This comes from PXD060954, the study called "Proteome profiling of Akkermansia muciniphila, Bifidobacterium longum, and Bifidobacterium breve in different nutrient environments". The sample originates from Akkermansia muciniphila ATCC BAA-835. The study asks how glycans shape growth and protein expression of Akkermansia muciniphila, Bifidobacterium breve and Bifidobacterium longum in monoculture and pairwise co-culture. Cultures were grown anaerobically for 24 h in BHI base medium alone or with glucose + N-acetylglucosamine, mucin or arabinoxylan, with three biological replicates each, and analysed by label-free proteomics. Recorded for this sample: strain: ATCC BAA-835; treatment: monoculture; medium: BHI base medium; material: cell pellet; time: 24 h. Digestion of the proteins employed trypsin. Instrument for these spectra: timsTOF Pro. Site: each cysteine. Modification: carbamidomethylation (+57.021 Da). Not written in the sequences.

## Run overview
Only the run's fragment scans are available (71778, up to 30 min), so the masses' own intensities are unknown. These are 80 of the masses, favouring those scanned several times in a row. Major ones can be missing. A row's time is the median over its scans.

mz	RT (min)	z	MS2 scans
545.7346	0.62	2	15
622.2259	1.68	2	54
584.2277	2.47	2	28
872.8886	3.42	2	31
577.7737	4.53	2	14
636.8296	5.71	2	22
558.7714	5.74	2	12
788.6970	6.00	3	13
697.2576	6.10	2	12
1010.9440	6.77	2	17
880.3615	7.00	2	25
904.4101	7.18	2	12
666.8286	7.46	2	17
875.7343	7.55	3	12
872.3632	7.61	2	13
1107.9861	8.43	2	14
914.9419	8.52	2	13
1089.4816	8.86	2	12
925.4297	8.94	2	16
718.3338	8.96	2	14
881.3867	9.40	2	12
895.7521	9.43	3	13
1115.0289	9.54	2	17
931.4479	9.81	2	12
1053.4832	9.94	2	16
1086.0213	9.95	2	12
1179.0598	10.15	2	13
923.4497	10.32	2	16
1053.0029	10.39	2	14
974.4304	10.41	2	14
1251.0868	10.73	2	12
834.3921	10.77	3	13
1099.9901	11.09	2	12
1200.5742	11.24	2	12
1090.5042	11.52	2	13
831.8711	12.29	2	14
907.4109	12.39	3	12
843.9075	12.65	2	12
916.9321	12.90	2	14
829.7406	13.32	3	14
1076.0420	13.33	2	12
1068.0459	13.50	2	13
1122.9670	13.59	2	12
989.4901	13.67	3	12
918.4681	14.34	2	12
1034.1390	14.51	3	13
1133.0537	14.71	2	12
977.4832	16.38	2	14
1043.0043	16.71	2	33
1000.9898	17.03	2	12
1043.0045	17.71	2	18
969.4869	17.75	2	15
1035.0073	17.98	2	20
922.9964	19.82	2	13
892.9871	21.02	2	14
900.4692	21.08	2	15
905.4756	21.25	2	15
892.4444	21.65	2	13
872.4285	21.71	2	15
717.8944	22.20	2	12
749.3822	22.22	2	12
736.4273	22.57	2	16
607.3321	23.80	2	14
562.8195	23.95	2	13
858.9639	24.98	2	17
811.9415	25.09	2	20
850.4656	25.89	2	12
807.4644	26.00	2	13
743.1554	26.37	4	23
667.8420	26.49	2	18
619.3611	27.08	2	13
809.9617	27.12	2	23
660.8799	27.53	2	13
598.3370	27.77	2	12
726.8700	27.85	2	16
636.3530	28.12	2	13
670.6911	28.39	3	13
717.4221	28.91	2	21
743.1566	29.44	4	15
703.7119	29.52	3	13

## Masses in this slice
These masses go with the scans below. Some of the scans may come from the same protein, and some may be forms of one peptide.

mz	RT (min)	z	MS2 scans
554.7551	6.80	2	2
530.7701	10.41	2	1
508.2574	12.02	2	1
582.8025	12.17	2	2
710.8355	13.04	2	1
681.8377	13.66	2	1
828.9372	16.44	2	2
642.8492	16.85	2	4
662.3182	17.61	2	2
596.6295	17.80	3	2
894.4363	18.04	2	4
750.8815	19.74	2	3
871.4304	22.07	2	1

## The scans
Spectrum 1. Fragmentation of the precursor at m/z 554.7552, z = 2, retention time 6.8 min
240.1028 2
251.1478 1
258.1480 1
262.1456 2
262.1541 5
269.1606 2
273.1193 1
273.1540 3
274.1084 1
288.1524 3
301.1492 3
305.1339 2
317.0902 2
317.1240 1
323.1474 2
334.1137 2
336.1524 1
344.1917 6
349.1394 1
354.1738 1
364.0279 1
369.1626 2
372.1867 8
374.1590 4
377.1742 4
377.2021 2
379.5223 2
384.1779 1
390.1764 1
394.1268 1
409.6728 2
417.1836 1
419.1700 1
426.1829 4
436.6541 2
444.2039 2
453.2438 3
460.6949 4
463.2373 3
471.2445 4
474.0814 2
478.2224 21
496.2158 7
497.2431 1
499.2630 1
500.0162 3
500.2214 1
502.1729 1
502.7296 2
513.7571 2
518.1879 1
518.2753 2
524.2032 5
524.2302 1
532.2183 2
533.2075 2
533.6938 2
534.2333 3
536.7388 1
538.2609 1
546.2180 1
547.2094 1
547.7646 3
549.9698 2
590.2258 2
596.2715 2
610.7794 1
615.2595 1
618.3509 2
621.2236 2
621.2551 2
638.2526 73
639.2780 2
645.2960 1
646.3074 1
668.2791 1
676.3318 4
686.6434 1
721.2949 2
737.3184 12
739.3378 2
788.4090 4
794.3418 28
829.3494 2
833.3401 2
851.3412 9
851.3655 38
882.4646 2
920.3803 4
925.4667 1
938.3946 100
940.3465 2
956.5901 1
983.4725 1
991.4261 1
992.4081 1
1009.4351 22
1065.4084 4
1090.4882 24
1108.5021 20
Fragment ions: 258.1480 b3, 262.1541 y2, 273.1193 internal-ASGG, 301.1492 internal-SGGV, 317.1240 internal-GVC, 344.1917 a5, 354.1738 b5-H2O, 369.1626 y6^2, 372.1867 b5, 377.1742 y3, 417.1836 y8-H2O^2, 426.1829 y8^2, 453.2438 b6-H2O, 460.6949 y9-H2O^2, 471.2445 b6, 478.2224 y4, 496.2158 y10-H2O^2, 621.2236 y5-NH3, 638.2526 y5, 737.3184 y6, 794.3418 y7, 829.3494 b9-H2O, 833.3401 y8-H2O, 851.3655 y8, 920.3803 y9-H2O, 938.3946 y9, 991.4261 y10-H2O, 992.4081 y10-NH3, 1009.4351 y10, 1108.5021 precursor
Candidate sequences: {"VASGGVCTDSR": "near certain"}
From: UDP-N-acetylmuramoyl-tripeptide--D-alanyl-D-alanine ligase (murF, B2UPL4)

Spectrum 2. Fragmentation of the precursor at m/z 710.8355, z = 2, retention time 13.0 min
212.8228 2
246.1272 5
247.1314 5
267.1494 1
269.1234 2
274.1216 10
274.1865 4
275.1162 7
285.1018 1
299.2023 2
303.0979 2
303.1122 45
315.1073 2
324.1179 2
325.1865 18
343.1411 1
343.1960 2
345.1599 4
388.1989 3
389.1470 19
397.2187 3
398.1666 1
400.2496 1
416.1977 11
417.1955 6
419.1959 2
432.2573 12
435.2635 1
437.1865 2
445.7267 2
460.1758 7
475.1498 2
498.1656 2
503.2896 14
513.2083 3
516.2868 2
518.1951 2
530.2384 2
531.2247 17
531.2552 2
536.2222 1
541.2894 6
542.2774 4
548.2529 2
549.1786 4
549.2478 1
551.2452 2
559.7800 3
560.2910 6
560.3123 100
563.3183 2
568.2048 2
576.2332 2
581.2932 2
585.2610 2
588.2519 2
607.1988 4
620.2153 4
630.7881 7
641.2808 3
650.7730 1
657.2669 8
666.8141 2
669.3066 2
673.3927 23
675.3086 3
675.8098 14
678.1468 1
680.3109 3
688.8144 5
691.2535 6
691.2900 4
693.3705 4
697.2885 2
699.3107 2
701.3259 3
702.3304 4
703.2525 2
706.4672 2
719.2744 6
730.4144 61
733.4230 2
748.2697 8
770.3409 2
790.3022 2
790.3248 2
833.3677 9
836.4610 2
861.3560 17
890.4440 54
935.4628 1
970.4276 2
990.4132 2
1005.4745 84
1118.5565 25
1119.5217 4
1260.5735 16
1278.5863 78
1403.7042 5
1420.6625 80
Fragment ions: 246.1272 internal-CI-CO, 274.1216 internal-CI, 274.1865 y2, 275.1162 a3, 285.1018 b3-H2O, 303.1122 b3, 345.1599 internal-ACI, 388.1989 a4, 389.1470 internal-CID, 416.1977 b4, 432.2573 y4, 445.7267 y9^2, 503.2896 y5, 513.2083 b5-H2O, 531.2247 b5, 549.1786 internal-CIDC, 559.7800 y11^2, 560.3123 y6, 630.7881 y12-H2O^2, 666.8141 y13-NH3^2, 673.3927 y7, 675.3086 y13^2, 691.2535 b6, 702.3304 precursor-NH3^2, 730.4144 y8, 748.2697 b7, 861.3560 b8, 890.4440 y9, 1005.4745 y10, 1118.5565 y11, 1260.5735 y12-H2O, 1278.5863 y12, 1420.6625 precursor
Candidate sequences: {"AACIDCGIGAGTVR": "near certain"}
From: UDP-N-acetylmuramoyl-tripeptide--D-alanyl-D-alanine ligase (murF, B2UPL4)

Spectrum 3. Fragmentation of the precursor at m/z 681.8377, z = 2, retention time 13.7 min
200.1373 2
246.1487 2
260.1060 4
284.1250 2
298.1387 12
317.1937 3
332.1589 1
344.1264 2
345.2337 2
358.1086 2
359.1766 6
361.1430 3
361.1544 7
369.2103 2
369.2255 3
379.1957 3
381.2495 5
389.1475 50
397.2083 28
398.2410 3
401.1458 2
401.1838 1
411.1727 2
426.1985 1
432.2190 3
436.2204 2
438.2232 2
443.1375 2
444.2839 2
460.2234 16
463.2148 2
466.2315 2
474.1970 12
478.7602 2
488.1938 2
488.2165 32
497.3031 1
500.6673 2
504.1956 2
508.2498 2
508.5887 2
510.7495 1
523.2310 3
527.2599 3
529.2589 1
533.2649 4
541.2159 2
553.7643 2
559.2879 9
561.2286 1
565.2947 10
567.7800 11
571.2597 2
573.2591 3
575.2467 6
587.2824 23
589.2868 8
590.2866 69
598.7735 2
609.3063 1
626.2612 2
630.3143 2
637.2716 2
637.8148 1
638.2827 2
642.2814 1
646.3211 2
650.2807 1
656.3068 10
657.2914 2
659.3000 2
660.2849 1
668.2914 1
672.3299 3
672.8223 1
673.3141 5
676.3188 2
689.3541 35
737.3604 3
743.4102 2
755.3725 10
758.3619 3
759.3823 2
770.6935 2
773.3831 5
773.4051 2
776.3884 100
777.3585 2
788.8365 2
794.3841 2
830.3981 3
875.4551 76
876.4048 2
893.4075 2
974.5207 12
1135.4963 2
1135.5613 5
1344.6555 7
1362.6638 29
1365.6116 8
Fragment ions: 260.1060 internal-CV, 317.1937 y3, 361.1544 a3, 389.1475 b3, 432.2190 y4, 460.2234 a4, 474.1970 internal-DCVV, 478.7602 y10-H2O^2, 488.2165 b4, 533.2649 y5, 559.2879 a5, 567.7800 y11^2, 573.2591 y6-NH3, 587.2824 b5, 590.2866 y6, 656.3068 b6-H2O, 672.3299 y7-NH3, 689.3541 y7, 755.3725 b7-H2O, 773.3831 b7, 776.3884 y8, 830.3981 b8, 875.4551 y9, 974.5207 y10, 1362.6638 precursor
Candidate sequences: {"LDCVVSVGTDAAR": "near certain"}
From: UDP-N-acetylmuramoyl-tripeptide--D-alanyl-D-alanine ligase (murF, B2UPL4)

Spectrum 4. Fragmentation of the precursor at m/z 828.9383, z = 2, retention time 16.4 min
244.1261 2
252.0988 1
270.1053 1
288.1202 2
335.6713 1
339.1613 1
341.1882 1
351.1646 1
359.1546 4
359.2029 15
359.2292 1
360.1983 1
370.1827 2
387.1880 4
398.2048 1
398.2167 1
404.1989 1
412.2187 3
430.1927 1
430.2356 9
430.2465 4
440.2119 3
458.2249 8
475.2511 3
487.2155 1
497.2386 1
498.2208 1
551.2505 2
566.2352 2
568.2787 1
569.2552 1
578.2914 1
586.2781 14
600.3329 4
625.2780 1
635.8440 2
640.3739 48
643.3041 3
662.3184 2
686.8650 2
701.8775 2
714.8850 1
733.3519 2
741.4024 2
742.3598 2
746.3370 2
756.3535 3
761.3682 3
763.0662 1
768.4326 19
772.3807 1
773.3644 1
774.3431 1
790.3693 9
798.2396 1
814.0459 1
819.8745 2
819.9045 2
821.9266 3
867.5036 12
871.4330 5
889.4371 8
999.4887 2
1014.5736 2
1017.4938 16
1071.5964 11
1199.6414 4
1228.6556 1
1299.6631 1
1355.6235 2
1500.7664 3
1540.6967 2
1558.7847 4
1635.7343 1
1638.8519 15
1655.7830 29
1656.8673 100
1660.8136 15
Fragment ions: 270.1053 internal-GET-H2O, 288.1202 internal-GET, 341.1882 y3-H2O, 359.1546 internal-GETA, 359.2029 y3, 387.1880 b4, 430.1927 internal-ETAQ, 430.2356 y4, 440.2119 b5-H2O, 458.2249 b5, 568.2787 b6-H2O, 569.2552 b6-NH3, 586.2781 b6, 600.3329 y11^2, 635.8440 y12^2, 640.3739 y6, 643.3041 b7, 768.4326 y7, 790.3693 b8, 867.5036 y8, 871.4330 b9-H2O, 889.4371 b9, 999.4887 b10-H2O, 1014.5736 y9, 1017.4938 b10, 1071.5964 y10, 1199.6414 y11, 1500.7664 y14, 1656.8673 precursor
Candidate sequences: {"VGETAQGFVQPLAPSR": "near certain"}
From: 3D domain protein (Amuc_0550, B2UP18)

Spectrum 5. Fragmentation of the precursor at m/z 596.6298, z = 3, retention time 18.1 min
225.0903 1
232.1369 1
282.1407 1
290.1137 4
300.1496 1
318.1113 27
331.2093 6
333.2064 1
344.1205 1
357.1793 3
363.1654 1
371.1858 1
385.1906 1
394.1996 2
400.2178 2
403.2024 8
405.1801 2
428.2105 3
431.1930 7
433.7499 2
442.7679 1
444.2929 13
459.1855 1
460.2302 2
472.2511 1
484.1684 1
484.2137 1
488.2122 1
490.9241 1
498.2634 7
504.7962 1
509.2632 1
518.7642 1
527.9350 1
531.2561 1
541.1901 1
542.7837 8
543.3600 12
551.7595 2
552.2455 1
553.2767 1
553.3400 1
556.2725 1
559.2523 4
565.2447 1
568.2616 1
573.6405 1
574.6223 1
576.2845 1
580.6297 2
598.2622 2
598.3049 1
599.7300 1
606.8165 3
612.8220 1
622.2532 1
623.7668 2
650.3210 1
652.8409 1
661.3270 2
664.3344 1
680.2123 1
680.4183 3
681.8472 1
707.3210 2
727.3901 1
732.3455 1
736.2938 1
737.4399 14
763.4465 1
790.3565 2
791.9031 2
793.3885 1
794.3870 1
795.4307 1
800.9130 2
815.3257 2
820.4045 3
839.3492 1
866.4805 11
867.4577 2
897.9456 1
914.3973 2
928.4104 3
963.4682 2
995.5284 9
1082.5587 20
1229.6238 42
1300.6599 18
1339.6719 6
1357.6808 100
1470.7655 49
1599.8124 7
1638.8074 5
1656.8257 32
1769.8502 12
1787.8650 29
Fragment ions: 232.1369 y2, 290.1137 a3, 318.1113 b3, 331.2093 y3, 363.1654 internal-GAFS, 403.2024 a4, 431.1930 b4, 433.7499 y8^2, 444.2929 y4, 488.2122 b5, 490.9241 y14^3, 498.2634 y9^2, 531.2561 a6, 543.3600 y5, 559.2523 b6, 680.4183 y6, 737.4399 y7, 791.9031 y15-NH3^2, 820.4045 y16-NH3^2, 866.4805 y8, 995.5284 y9, 1082.5587 y10, 1229.6238 y11, 1300.6599 y12, 1339.6719 y13-H2O, 1357.6808 y13, 1470.7655 y14, 1599.8124 y15, 1638.8074 y16-H2O, 1656.8257 y16, 1787.8650 precursor
Candidate sequences: {"MGELGAFSEEGHVLVGR": "near certain"}
From: UDP-N-acetylmuramoyl-tripeptide--D-alanyl-D-alanine ligase (murF, B2UPL4)

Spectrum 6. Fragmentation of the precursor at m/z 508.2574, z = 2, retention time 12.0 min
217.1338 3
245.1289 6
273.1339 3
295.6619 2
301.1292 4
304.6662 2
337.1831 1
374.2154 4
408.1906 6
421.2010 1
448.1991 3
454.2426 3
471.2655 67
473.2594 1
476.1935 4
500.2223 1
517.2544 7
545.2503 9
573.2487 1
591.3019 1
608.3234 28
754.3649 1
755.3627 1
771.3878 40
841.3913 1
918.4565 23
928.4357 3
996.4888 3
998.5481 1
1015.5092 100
Fragment ions: 217.1338 a2, 245.1289 b2, 273.1339 internal-YH-CO, 301.1292 internal-YH, 304.6662 y5^2, 374.2154 y3, 408.1906 b3, 421.2010 b7^2, 448.1991 internal-FYH, 454.2426 y4-NH3, 471.2655 y4, 517.2544 a4, 545.2503 b4, 591.3019 y5-NH3, 608.3234 y5, 754.3649 y6-NH3, 771.3878 y6, 841.3913 b7, 918.4565 y7, 1015.5092 precursor
Candidate sequences: {"PFYHPAQR": "near certain"}
From: 3D domain protein (Amuc_0550, B2UP18)

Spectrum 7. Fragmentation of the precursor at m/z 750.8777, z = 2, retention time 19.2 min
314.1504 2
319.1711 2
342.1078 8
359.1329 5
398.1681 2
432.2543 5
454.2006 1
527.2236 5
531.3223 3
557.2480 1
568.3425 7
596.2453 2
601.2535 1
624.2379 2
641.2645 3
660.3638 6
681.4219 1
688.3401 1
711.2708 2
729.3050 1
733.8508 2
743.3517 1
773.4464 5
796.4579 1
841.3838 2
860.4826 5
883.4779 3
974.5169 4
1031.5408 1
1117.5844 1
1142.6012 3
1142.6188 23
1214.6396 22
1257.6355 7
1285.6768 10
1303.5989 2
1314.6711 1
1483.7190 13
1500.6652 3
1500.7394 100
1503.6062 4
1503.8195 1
Fragment ions: 319.1711 y3, 359.1329 b3, 398.1681 internal-DPAN, 432.2543 y4, 527.2236 b5, 531.3223 y5, 624.2379 b6-NH3, 641.2645 b6, 660.3638 y6, 711.2708 b7-NH3, 773.4464 y7, 841.3838 b8, 860.4826 y8, 974.5169 y9, 1142.6188 y11, 1257.6355 y12, 1314.6711 y13, 1500.7394 precursor
Candidate sequences: {"WGDPANSLEVLGSR": "near certain"}
From: 3D domain protein (Amuc_0550, B2UP18)

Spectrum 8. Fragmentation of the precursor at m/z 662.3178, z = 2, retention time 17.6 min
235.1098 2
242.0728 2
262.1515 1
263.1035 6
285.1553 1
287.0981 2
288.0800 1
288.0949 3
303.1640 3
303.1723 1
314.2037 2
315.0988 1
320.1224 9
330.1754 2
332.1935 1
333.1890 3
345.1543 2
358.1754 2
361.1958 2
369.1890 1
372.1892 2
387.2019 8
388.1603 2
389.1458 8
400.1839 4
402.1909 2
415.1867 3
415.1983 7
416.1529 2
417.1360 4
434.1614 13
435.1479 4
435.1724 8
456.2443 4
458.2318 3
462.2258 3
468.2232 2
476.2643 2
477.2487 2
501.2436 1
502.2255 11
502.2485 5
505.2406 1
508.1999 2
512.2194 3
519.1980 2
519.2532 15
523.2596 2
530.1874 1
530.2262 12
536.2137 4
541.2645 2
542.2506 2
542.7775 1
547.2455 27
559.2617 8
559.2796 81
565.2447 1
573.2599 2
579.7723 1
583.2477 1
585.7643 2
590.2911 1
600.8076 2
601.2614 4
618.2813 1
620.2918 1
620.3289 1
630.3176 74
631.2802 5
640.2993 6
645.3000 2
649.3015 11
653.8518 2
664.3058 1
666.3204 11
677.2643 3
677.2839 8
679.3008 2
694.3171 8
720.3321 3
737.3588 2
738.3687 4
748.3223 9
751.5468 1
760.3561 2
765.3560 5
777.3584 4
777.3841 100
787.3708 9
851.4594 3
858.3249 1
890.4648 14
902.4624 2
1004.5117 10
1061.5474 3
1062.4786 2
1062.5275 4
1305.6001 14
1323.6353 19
Fragment ions: 235.1098 a2, 262.1515 y2, 263.1035 b2, 285.1553 internal-GNL, 287.0981 internal-DGN, 320.1224 b3, 332.1935 internal-LFA, 333.1890 y3, 400.1839 internal-DGNL, 416.1529 b4-H2O, 417.1360 b4-NH3, 434.1614 b4, 462.2258 y4, 519.2532 a5, 530.2262 b5-NH3, 541.2645 y5-H2O, 542.2506 y5-NH3, 547.2455 b5, 559.2796 y5, 579.7723 y11-H2O^2, 630.3176 y6, 666.3204 a6, 677.2839 b6-NH3, 694.3171 b6, 737.3588 a7, 748.3223 b7-NH3, 760.3561 y7-NH3, 765.3560 b7, 777.3841 y7, 890.4648 y8, 1004.5117 y9, 1061.5474 y10, 1062.4786 b10
Candidate sequences: {"FDGNLFAPEASR": "near certain"}
From: UDP-N-acetylmuramoyl-tripeptide--D-alanyl-D-alanine ligase (murF, B2UPL4)

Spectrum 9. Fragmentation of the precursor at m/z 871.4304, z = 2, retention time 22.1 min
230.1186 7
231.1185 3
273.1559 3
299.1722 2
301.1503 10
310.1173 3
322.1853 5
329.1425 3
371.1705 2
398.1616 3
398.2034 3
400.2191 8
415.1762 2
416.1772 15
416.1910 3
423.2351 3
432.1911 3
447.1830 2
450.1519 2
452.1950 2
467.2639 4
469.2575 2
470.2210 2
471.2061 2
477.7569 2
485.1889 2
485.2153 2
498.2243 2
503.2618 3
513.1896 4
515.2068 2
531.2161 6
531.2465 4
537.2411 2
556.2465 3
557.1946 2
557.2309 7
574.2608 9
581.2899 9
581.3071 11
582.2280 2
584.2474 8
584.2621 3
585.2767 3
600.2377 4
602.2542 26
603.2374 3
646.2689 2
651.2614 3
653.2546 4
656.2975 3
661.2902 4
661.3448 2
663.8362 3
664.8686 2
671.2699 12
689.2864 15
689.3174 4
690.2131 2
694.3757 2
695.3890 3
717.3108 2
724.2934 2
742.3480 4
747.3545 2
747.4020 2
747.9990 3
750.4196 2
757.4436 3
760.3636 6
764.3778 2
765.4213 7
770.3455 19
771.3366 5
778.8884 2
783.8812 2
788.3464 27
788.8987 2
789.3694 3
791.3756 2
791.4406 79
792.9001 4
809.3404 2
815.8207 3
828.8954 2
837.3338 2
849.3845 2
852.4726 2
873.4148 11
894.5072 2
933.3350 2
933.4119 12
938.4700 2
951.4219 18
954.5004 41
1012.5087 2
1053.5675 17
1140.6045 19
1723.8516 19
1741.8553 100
Fragment ions: 273.1559 a4, 301.1503 b4, 322.1853 y2, 329.1425 internal-AAAD, 398.1616 b5-H2O, 416.1772 b5, 423.2351 y3, 477.7569 y8^2, 574.2608 a6, 581.3071 y5, 584.2474 b6-H2O, 602.2542 b6, 661.2902 a7, 663.8362 y11^2, 671.2699 b7-H2O, 689.2864 b7, 694.3757 y6, 760.3636 a8, 770.3455 b8-H2O, 783.8812 y14-NH3^2, 788.3464 b8, 791.4406 y7, 933.4119 b9-H2O, 951.4219 b9, 954.5004 y8, 1053.5675 y9, 1140.6045 y10, 1741.8553 precursor
Candidate sequences: {"SAAADWSVYPLGTTFR": "near certain"}
From: 3D domain protein (Amuc_0550, B2UP18)

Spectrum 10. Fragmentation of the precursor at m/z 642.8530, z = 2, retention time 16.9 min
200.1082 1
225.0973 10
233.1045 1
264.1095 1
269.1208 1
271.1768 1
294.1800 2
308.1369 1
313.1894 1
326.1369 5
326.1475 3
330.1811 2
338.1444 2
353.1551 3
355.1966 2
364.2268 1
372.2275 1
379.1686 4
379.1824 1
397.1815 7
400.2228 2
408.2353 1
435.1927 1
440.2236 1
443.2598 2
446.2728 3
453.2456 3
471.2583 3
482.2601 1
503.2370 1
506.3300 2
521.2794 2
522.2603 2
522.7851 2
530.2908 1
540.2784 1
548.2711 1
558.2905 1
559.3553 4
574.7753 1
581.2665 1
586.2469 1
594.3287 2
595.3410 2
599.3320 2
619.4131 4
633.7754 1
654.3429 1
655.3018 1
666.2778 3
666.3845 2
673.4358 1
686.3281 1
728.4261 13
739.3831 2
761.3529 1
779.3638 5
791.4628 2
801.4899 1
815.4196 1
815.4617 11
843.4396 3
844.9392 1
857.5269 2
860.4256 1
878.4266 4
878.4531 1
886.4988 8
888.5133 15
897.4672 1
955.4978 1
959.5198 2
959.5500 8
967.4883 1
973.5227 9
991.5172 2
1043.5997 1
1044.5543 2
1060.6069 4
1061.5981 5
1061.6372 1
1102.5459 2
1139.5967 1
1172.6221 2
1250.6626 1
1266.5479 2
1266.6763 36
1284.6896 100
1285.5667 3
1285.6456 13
Fragment ions: 225.0973 b2, 294.1800 y2, 308.1369 b3-H2O, 326.1475 b3, 379.1686 b4-H2O, 397.1815 b4, 482.2601 internal-PGDIV, 506.3300 y4, 595.3410 internal-PGDIVL, 599.3320 y11^2, 619.4131 y5, 666.2778 b7, 761.3529 b8-H2O, 779.3638 b8, 791.4628 y7, 860.4256 b9-H2O, 878.4266 b9, 888.5133 y8, 959.5500 y9, 991.5172 b10, 1060.6069 y10, 1284.6896 precursor
Candidate sequences: {"SHTAPGDIVLFK": "very likely"}
From: UDP-N-acetylmuramoyl-tripeptide--D-alanyl-D-alanine ligase (murF, B2UPL4)
Likely also present: LGAASASPLETLR [z=2] - 728.4261 y6, 815.4617 y7, 886.4988 y8, 897.4672 b10, 973.5227 y9, 1172.6221 y12

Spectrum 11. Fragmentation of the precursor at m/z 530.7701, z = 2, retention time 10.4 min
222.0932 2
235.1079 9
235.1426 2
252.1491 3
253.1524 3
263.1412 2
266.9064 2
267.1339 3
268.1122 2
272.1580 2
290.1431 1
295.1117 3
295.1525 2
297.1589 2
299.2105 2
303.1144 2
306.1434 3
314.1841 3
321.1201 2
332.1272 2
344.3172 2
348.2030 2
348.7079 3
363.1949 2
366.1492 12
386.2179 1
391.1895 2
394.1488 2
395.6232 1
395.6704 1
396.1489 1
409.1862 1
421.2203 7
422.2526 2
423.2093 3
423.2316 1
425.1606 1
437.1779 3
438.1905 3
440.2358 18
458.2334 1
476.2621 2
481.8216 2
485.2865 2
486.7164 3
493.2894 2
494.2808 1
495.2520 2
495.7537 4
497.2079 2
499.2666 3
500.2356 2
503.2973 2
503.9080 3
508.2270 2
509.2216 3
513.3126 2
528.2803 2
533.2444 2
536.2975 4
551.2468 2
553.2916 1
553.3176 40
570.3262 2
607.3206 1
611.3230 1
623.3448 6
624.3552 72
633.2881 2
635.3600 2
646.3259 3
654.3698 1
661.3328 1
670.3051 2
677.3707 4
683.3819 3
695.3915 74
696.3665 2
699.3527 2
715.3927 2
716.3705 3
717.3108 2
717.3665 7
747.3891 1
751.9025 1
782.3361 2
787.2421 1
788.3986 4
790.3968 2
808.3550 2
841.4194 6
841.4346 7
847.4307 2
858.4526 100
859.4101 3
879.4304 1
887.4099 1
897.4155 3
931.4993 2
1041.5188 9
Fragment ions: 235.1079 internal-YA, 295.1117 internal-MY, 295.1525 y2-NH3, 306.1434 internal-YAA, 348.2030 y6^2, 366.1492 b3, 409.1862 a4, 421.2203 y7-NH3^2, 423.2093 y3-NH3, 437.1779 b4, 440.2358 y3, 495.2520 y8^2, 508.2270 b5, 536.2975 y4-NH3, 553.3176 y4, 607.3206 y5-NH3, 624.3552 y5, 695.3915 y6, 841.4346 y7-NH3, 858.4526 y7
Candidate sequences: {"AMYAALQHR": "near certain"}
From: 3D domain protein (Amuc_0550, B2UP18)

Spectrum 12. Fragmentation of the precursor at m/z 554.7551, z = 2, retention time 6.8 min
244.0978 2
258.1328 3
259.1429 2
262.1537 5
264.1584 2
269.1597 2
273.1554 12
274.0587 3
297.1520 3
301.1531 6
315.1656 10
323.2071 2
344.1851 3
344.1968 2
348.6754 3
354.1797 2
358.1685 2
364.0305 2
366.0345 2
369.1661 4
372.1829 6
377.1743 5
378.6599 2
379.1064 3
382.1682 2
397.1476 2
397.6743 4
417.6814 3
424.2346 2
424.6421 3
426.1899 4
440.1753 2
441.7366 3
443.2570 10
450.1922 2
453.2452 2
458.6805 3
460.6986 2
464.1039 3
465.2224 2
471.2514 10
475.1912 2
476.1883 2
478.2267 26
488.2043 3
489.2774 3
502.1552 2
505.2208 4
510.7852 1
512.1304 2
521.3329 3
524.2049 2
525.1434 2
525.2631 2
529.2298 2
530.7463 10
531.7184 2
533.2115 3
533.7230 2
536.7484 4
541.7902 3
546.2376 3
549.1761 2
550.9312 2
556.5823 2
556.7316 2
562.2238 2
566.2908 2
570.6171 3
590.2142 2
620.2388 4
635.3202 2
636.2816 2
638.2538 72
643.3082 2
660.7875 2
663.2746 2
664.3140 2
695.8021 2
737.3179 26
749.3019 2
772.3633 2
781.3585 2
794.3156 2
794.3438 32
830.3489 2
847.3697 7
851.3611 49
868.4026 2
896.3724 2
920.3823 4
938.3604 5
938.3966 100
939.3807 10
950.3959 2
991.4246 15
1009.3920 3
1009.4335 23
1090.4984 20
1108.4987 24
The same precursor as scan 1 and at about the same time. The peaks in common include scan 1's y5, y6, y6^2, y7, y8, y8^2, y9 and y10.
Fragment ions: 262.1537 y2, 297.1520 b4-H2O, 315.1656 b4, 354.1797 b5-H2O, 369.1661 y6^2, 372.1829 b5, 377.1743 y3, 397.6743 y7^2, 417.6814 y8-NH3^2, 426.1899 y8^2, 443.2570 a6, 453.2452 b6-H2O, 460.6986 y9-H2O^2, 471.2514 b6, 478.2267 y4, 505.2208 y10^2, 546.2376 precursor-NH3^2, 620.2388 y5-H2O, 638.2538 y5, 737.3179 y6, 794.3438 y7, 847.3697 b9, 851.3611 y8, 920.3823 y9-H2O, 938.3966 y9, 991.4246 y10-H2O, 1009.4335 y10, 1108.4987 precursor
Candidate sequences: {"VASGGVCTDSR": "near certain"}
From: UDP-N-acetylmuramoyl-tripeptide--D-alanyl-D-alanine ligase (murF, B2UPL4)

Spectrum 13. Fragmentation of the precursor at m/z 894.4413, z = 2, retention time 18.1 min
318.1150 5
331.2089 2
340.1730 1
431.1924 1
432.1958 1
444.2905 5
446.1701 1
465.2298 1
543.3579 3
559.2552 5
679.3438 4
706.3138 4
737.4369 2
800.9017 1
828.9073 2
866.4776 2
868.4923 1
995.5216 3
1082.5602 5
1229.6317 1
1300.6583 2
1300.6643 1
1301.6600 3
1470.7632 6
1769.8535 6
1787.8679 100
Same neutral mass as scan 5, at another charge and at about the same time. Recurring here: scan 5's y5, y7, y8, y9, y10, y11, y12 and y14.
Fragment ions: 318.1150 b3, 331.2089 y3, 431.1924 b4, 444.2905 y4, 543.3579 y5, 559.2552 b6, 679.3438 y13^2, 706.3138 b7, 737.4369 y7, 828.9073 y16^2, 866.4776 y8, 995.5216 y9, 1082.5602 y10, 1229.6317 y11, 1300.6643 y12, 1470.7632 y14, 1787.8679 precursor
Candidate sequences: {"MGELGAFSEEGHVLVGR": "near certain"}
From: UDP-N-acetylmuramoyl-tripeptide--D-alanyl-D-alanine ligase (murF, B2UPL4)

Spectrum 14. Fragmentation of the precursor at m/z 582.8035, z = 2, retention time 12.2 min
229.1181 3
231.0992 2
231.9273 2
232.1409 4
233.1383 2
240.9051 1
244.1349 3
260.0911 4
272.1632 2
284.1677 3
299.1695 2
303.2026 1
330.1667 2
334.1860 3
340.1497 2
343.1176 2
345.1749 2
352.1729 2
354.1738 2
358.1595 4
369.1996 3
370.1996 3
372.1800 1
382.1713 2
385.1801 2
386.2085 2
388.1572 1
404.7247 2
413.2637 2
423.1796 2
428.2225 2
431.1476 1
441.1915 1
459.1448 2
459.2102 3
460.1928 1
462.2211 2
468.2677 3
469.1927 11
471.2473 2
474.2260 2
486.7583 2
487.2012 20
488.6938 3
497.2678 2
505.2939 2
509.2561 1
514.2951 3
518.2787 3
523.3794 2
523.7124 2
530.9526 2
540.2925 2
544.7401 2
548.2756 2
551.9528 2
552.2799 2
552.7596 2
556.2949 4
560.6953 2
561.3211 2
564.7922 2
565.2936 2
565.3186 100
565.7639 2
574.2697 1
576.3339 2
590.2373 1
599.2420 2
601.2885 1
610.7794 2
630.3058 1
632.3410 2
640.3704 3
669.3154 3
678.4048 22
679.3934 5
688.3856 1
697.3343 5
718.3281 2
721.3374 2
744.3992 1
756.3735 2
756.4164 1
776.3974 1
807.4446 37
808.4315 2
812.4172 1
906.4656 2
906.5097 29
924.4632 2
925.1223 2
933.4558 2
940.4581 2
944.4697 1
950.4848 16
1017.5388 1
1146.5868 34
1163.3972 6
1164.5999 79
Fragment ions: 229.1181 internal-EV, 231.0992 a2, 232.1409 y2, 330.1667 a3, 334.1860 internal-PVH, 340.1497 b3-H2O, 352.1729 y3-NH3, 358.1595 b3, 369.1996 y3, 459.2102 a4, 468.2677 y4, 469.1927 b4-H2O, 487.2012 b4, 518.2787 y9^2, 565.3186 y5, 678.4048 y6, 697.3343 b6, 807.4446 y7, 906.5097 y8, 933.4558 b8, 1017.5388 y9-H2O, 1164.5999 precursor
Candidate sequences: {"EEVELPVHGR": "near certain"}
From: UDP-N-acetylmuramoyl-tripeptide--D-alanyl-D-alanine ligase (murF, B2UPL4)

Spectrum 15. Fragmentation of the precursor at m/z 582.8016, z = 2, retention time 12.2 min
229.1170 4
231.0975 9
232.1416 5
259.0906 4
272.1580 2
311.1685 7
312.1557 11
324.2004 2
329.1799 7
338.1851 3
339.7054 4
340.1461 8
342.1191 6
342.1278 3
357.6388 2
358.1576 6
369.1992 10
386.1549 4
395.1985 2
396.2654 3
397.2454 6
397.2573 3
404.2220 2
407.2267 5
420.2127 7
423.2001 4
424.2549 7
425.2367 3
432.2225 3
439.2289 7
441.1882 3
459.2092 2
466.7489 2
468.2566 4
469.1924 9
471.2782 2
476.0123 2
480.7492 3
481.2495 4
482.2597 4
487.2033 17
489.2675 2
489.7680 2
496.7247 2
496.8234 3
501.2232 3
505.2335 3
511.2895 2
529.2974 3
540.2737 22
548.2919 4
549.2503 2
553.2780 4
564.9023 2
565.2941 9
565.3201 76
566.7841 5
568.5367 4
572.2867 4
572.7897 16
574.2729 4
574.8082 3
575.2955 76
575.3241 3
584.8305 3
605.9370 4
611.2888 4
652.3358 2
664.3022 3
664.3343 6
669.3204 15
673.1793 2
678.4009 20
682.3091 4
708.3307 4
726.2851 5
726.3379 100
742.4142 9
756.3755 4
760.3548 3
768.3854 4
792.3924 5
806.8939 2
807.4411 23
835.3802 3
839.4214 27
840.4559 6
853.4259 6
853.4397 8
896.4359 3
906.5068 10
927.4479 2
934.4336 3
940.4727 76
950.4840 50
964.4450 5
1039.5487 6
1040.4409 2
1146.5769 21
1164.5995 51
The same precursor as scan 14 and at about the same time. The peaks in common include scan 14's b4, y2, y3, y4, y5, y6, y7 and y8.
Fragment ions: 231.0975 a2, 232.1416 y2, 259.0906 b2, 339.7054 y6^2, 340.1461 b3-H2O, 358.1576 b3, 369.1992 y3, 404.2220 y7^2, 459.2092 a4, 468.2566 y4, 469.1924 b4-H2O, 487.2033 b4, 548.2919 y5-NH3, 565.3201 y5, 678.4009 y6, 807.4411 y7, 906.5068 y8, 1164.5995 precursor
Candidate sequences: {"EEVELPVHGR": "near certain"}
From: UDP-N-acetylmuramoyl-tripeptide--D-alanyl-D-alanine ligase (murF, B2UPL4)

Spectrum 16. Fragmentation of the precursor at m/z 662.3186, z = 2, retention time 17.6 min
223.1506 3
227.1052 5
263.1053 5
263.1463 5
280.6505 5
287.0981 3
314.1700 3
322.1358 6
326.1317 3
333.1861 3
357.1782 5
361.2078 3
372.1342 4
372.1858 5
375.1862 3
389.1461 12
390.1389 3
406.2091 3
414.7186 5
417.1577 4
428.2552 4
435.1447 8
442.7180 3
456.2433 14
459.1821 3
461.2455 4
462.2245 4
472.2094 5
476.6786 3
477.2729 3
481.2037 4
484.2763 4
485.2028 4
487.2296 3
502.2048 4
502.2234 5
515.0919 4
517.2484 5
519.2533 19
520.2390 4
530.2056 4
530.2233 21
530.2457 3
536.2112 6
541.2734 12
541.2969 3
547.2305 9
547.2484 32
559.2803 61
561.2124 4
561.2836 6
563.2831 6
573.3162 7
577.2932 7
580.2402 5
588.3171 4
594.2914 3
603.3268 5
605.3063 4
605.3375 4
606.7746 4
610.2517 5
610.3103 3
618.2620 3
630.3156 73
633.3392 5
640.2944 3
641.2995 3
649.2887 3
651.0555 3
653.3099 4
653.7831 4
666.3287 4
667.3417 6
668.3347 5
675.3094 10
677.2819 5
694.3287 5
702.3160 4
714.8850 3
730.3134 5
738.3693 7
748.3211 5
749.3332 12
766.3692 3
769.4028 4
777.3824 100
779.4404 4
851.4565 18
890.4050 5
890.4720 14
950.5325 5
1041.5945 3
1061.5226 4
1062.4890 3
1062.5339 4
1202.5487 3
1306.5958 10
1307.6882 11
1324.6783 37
Same precursor as scan 8 and at about the same time. Shared peaks include that scan's b6, b10, y3, y4, y5, y6, y7 and y8.
Fragment ions: 263.1053 b2, 287.0981 internal-DGN, 333.1861 y3, 462.2245 y4, 519.2533 a5, 530.2233 b5-NH3, 541.2734 y5-H2O, 547.2484 b5, 559.2803 y5, 630.3156 y6, 653.3099 precursor-H2O^2, 677.2819 b6-NH3, 694.3287 b6, 748.3211 b7-NH3, 777.3824 y7, 890.4720 y8, 1061.5226 y10, 1062.4890 b10, 1062.5339 y10 M+1
Candidate sequences: {"FDGNLFAPEASR": "near certain"}
From: UDP-N-acetylmuramoyl-tripeptide--D-alanyl-D-alanine ligase (murF, B2UPL4)

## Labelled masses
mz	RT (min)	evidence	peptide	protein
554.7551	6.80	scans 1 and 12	VASGGVCTDSR	murF
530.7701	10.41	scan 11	AMYAALQHR	3D domain protein (B2UP18)
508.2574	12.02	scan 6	PFYHPAQR	3D domain protein (B2UP18)
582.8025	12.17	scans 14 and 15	EEVELPVHGR	murF
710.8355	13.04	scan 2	AACIDCGIGAGTVR	murF
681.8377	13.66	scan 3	LDCVVSVGTDAAR	murF
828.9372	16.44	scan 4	VGETAQGFVQPLAPSR	3D domain protein (B2UP18)
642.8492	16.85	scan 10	SHTAPGDIVLFK	murF
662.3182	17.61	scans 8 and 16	FDGNLFAPEASR	murF
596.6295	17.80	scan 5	MGELGAFSEEGHVLVGR	murF
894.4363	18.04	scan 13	MGELGAFSEEGHVLVGR	murF
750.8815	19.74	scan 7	WGDPANSLEVLGSR	3D domain protein (B2UP18)
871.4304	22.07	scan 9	SAAADWSVYPLGTTFR	3D domain protein (B2UP18)

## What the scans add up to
- Scans 1, 2, 3, 5, 8, 10, 12, 13, 14, 15 and 16: 7 peptides of UDP-N-acetylmuramoyl-tripeptide--D-alanyl-D-alanine ligase (murF, B2UPL4). These scans cover residues 25-35, 51-62, 238-251, 274-283, 365-381, 388-400 and 428-439 of its 457 residues.
- Scans 4, 6, 7, 9 and 11: 5 peptides of 3D domain protein (Amuc_0550, B2UP18). These scans cover residues 43-58, 77-84, 121-136, 184-197 and 205-213 of its 223 residues.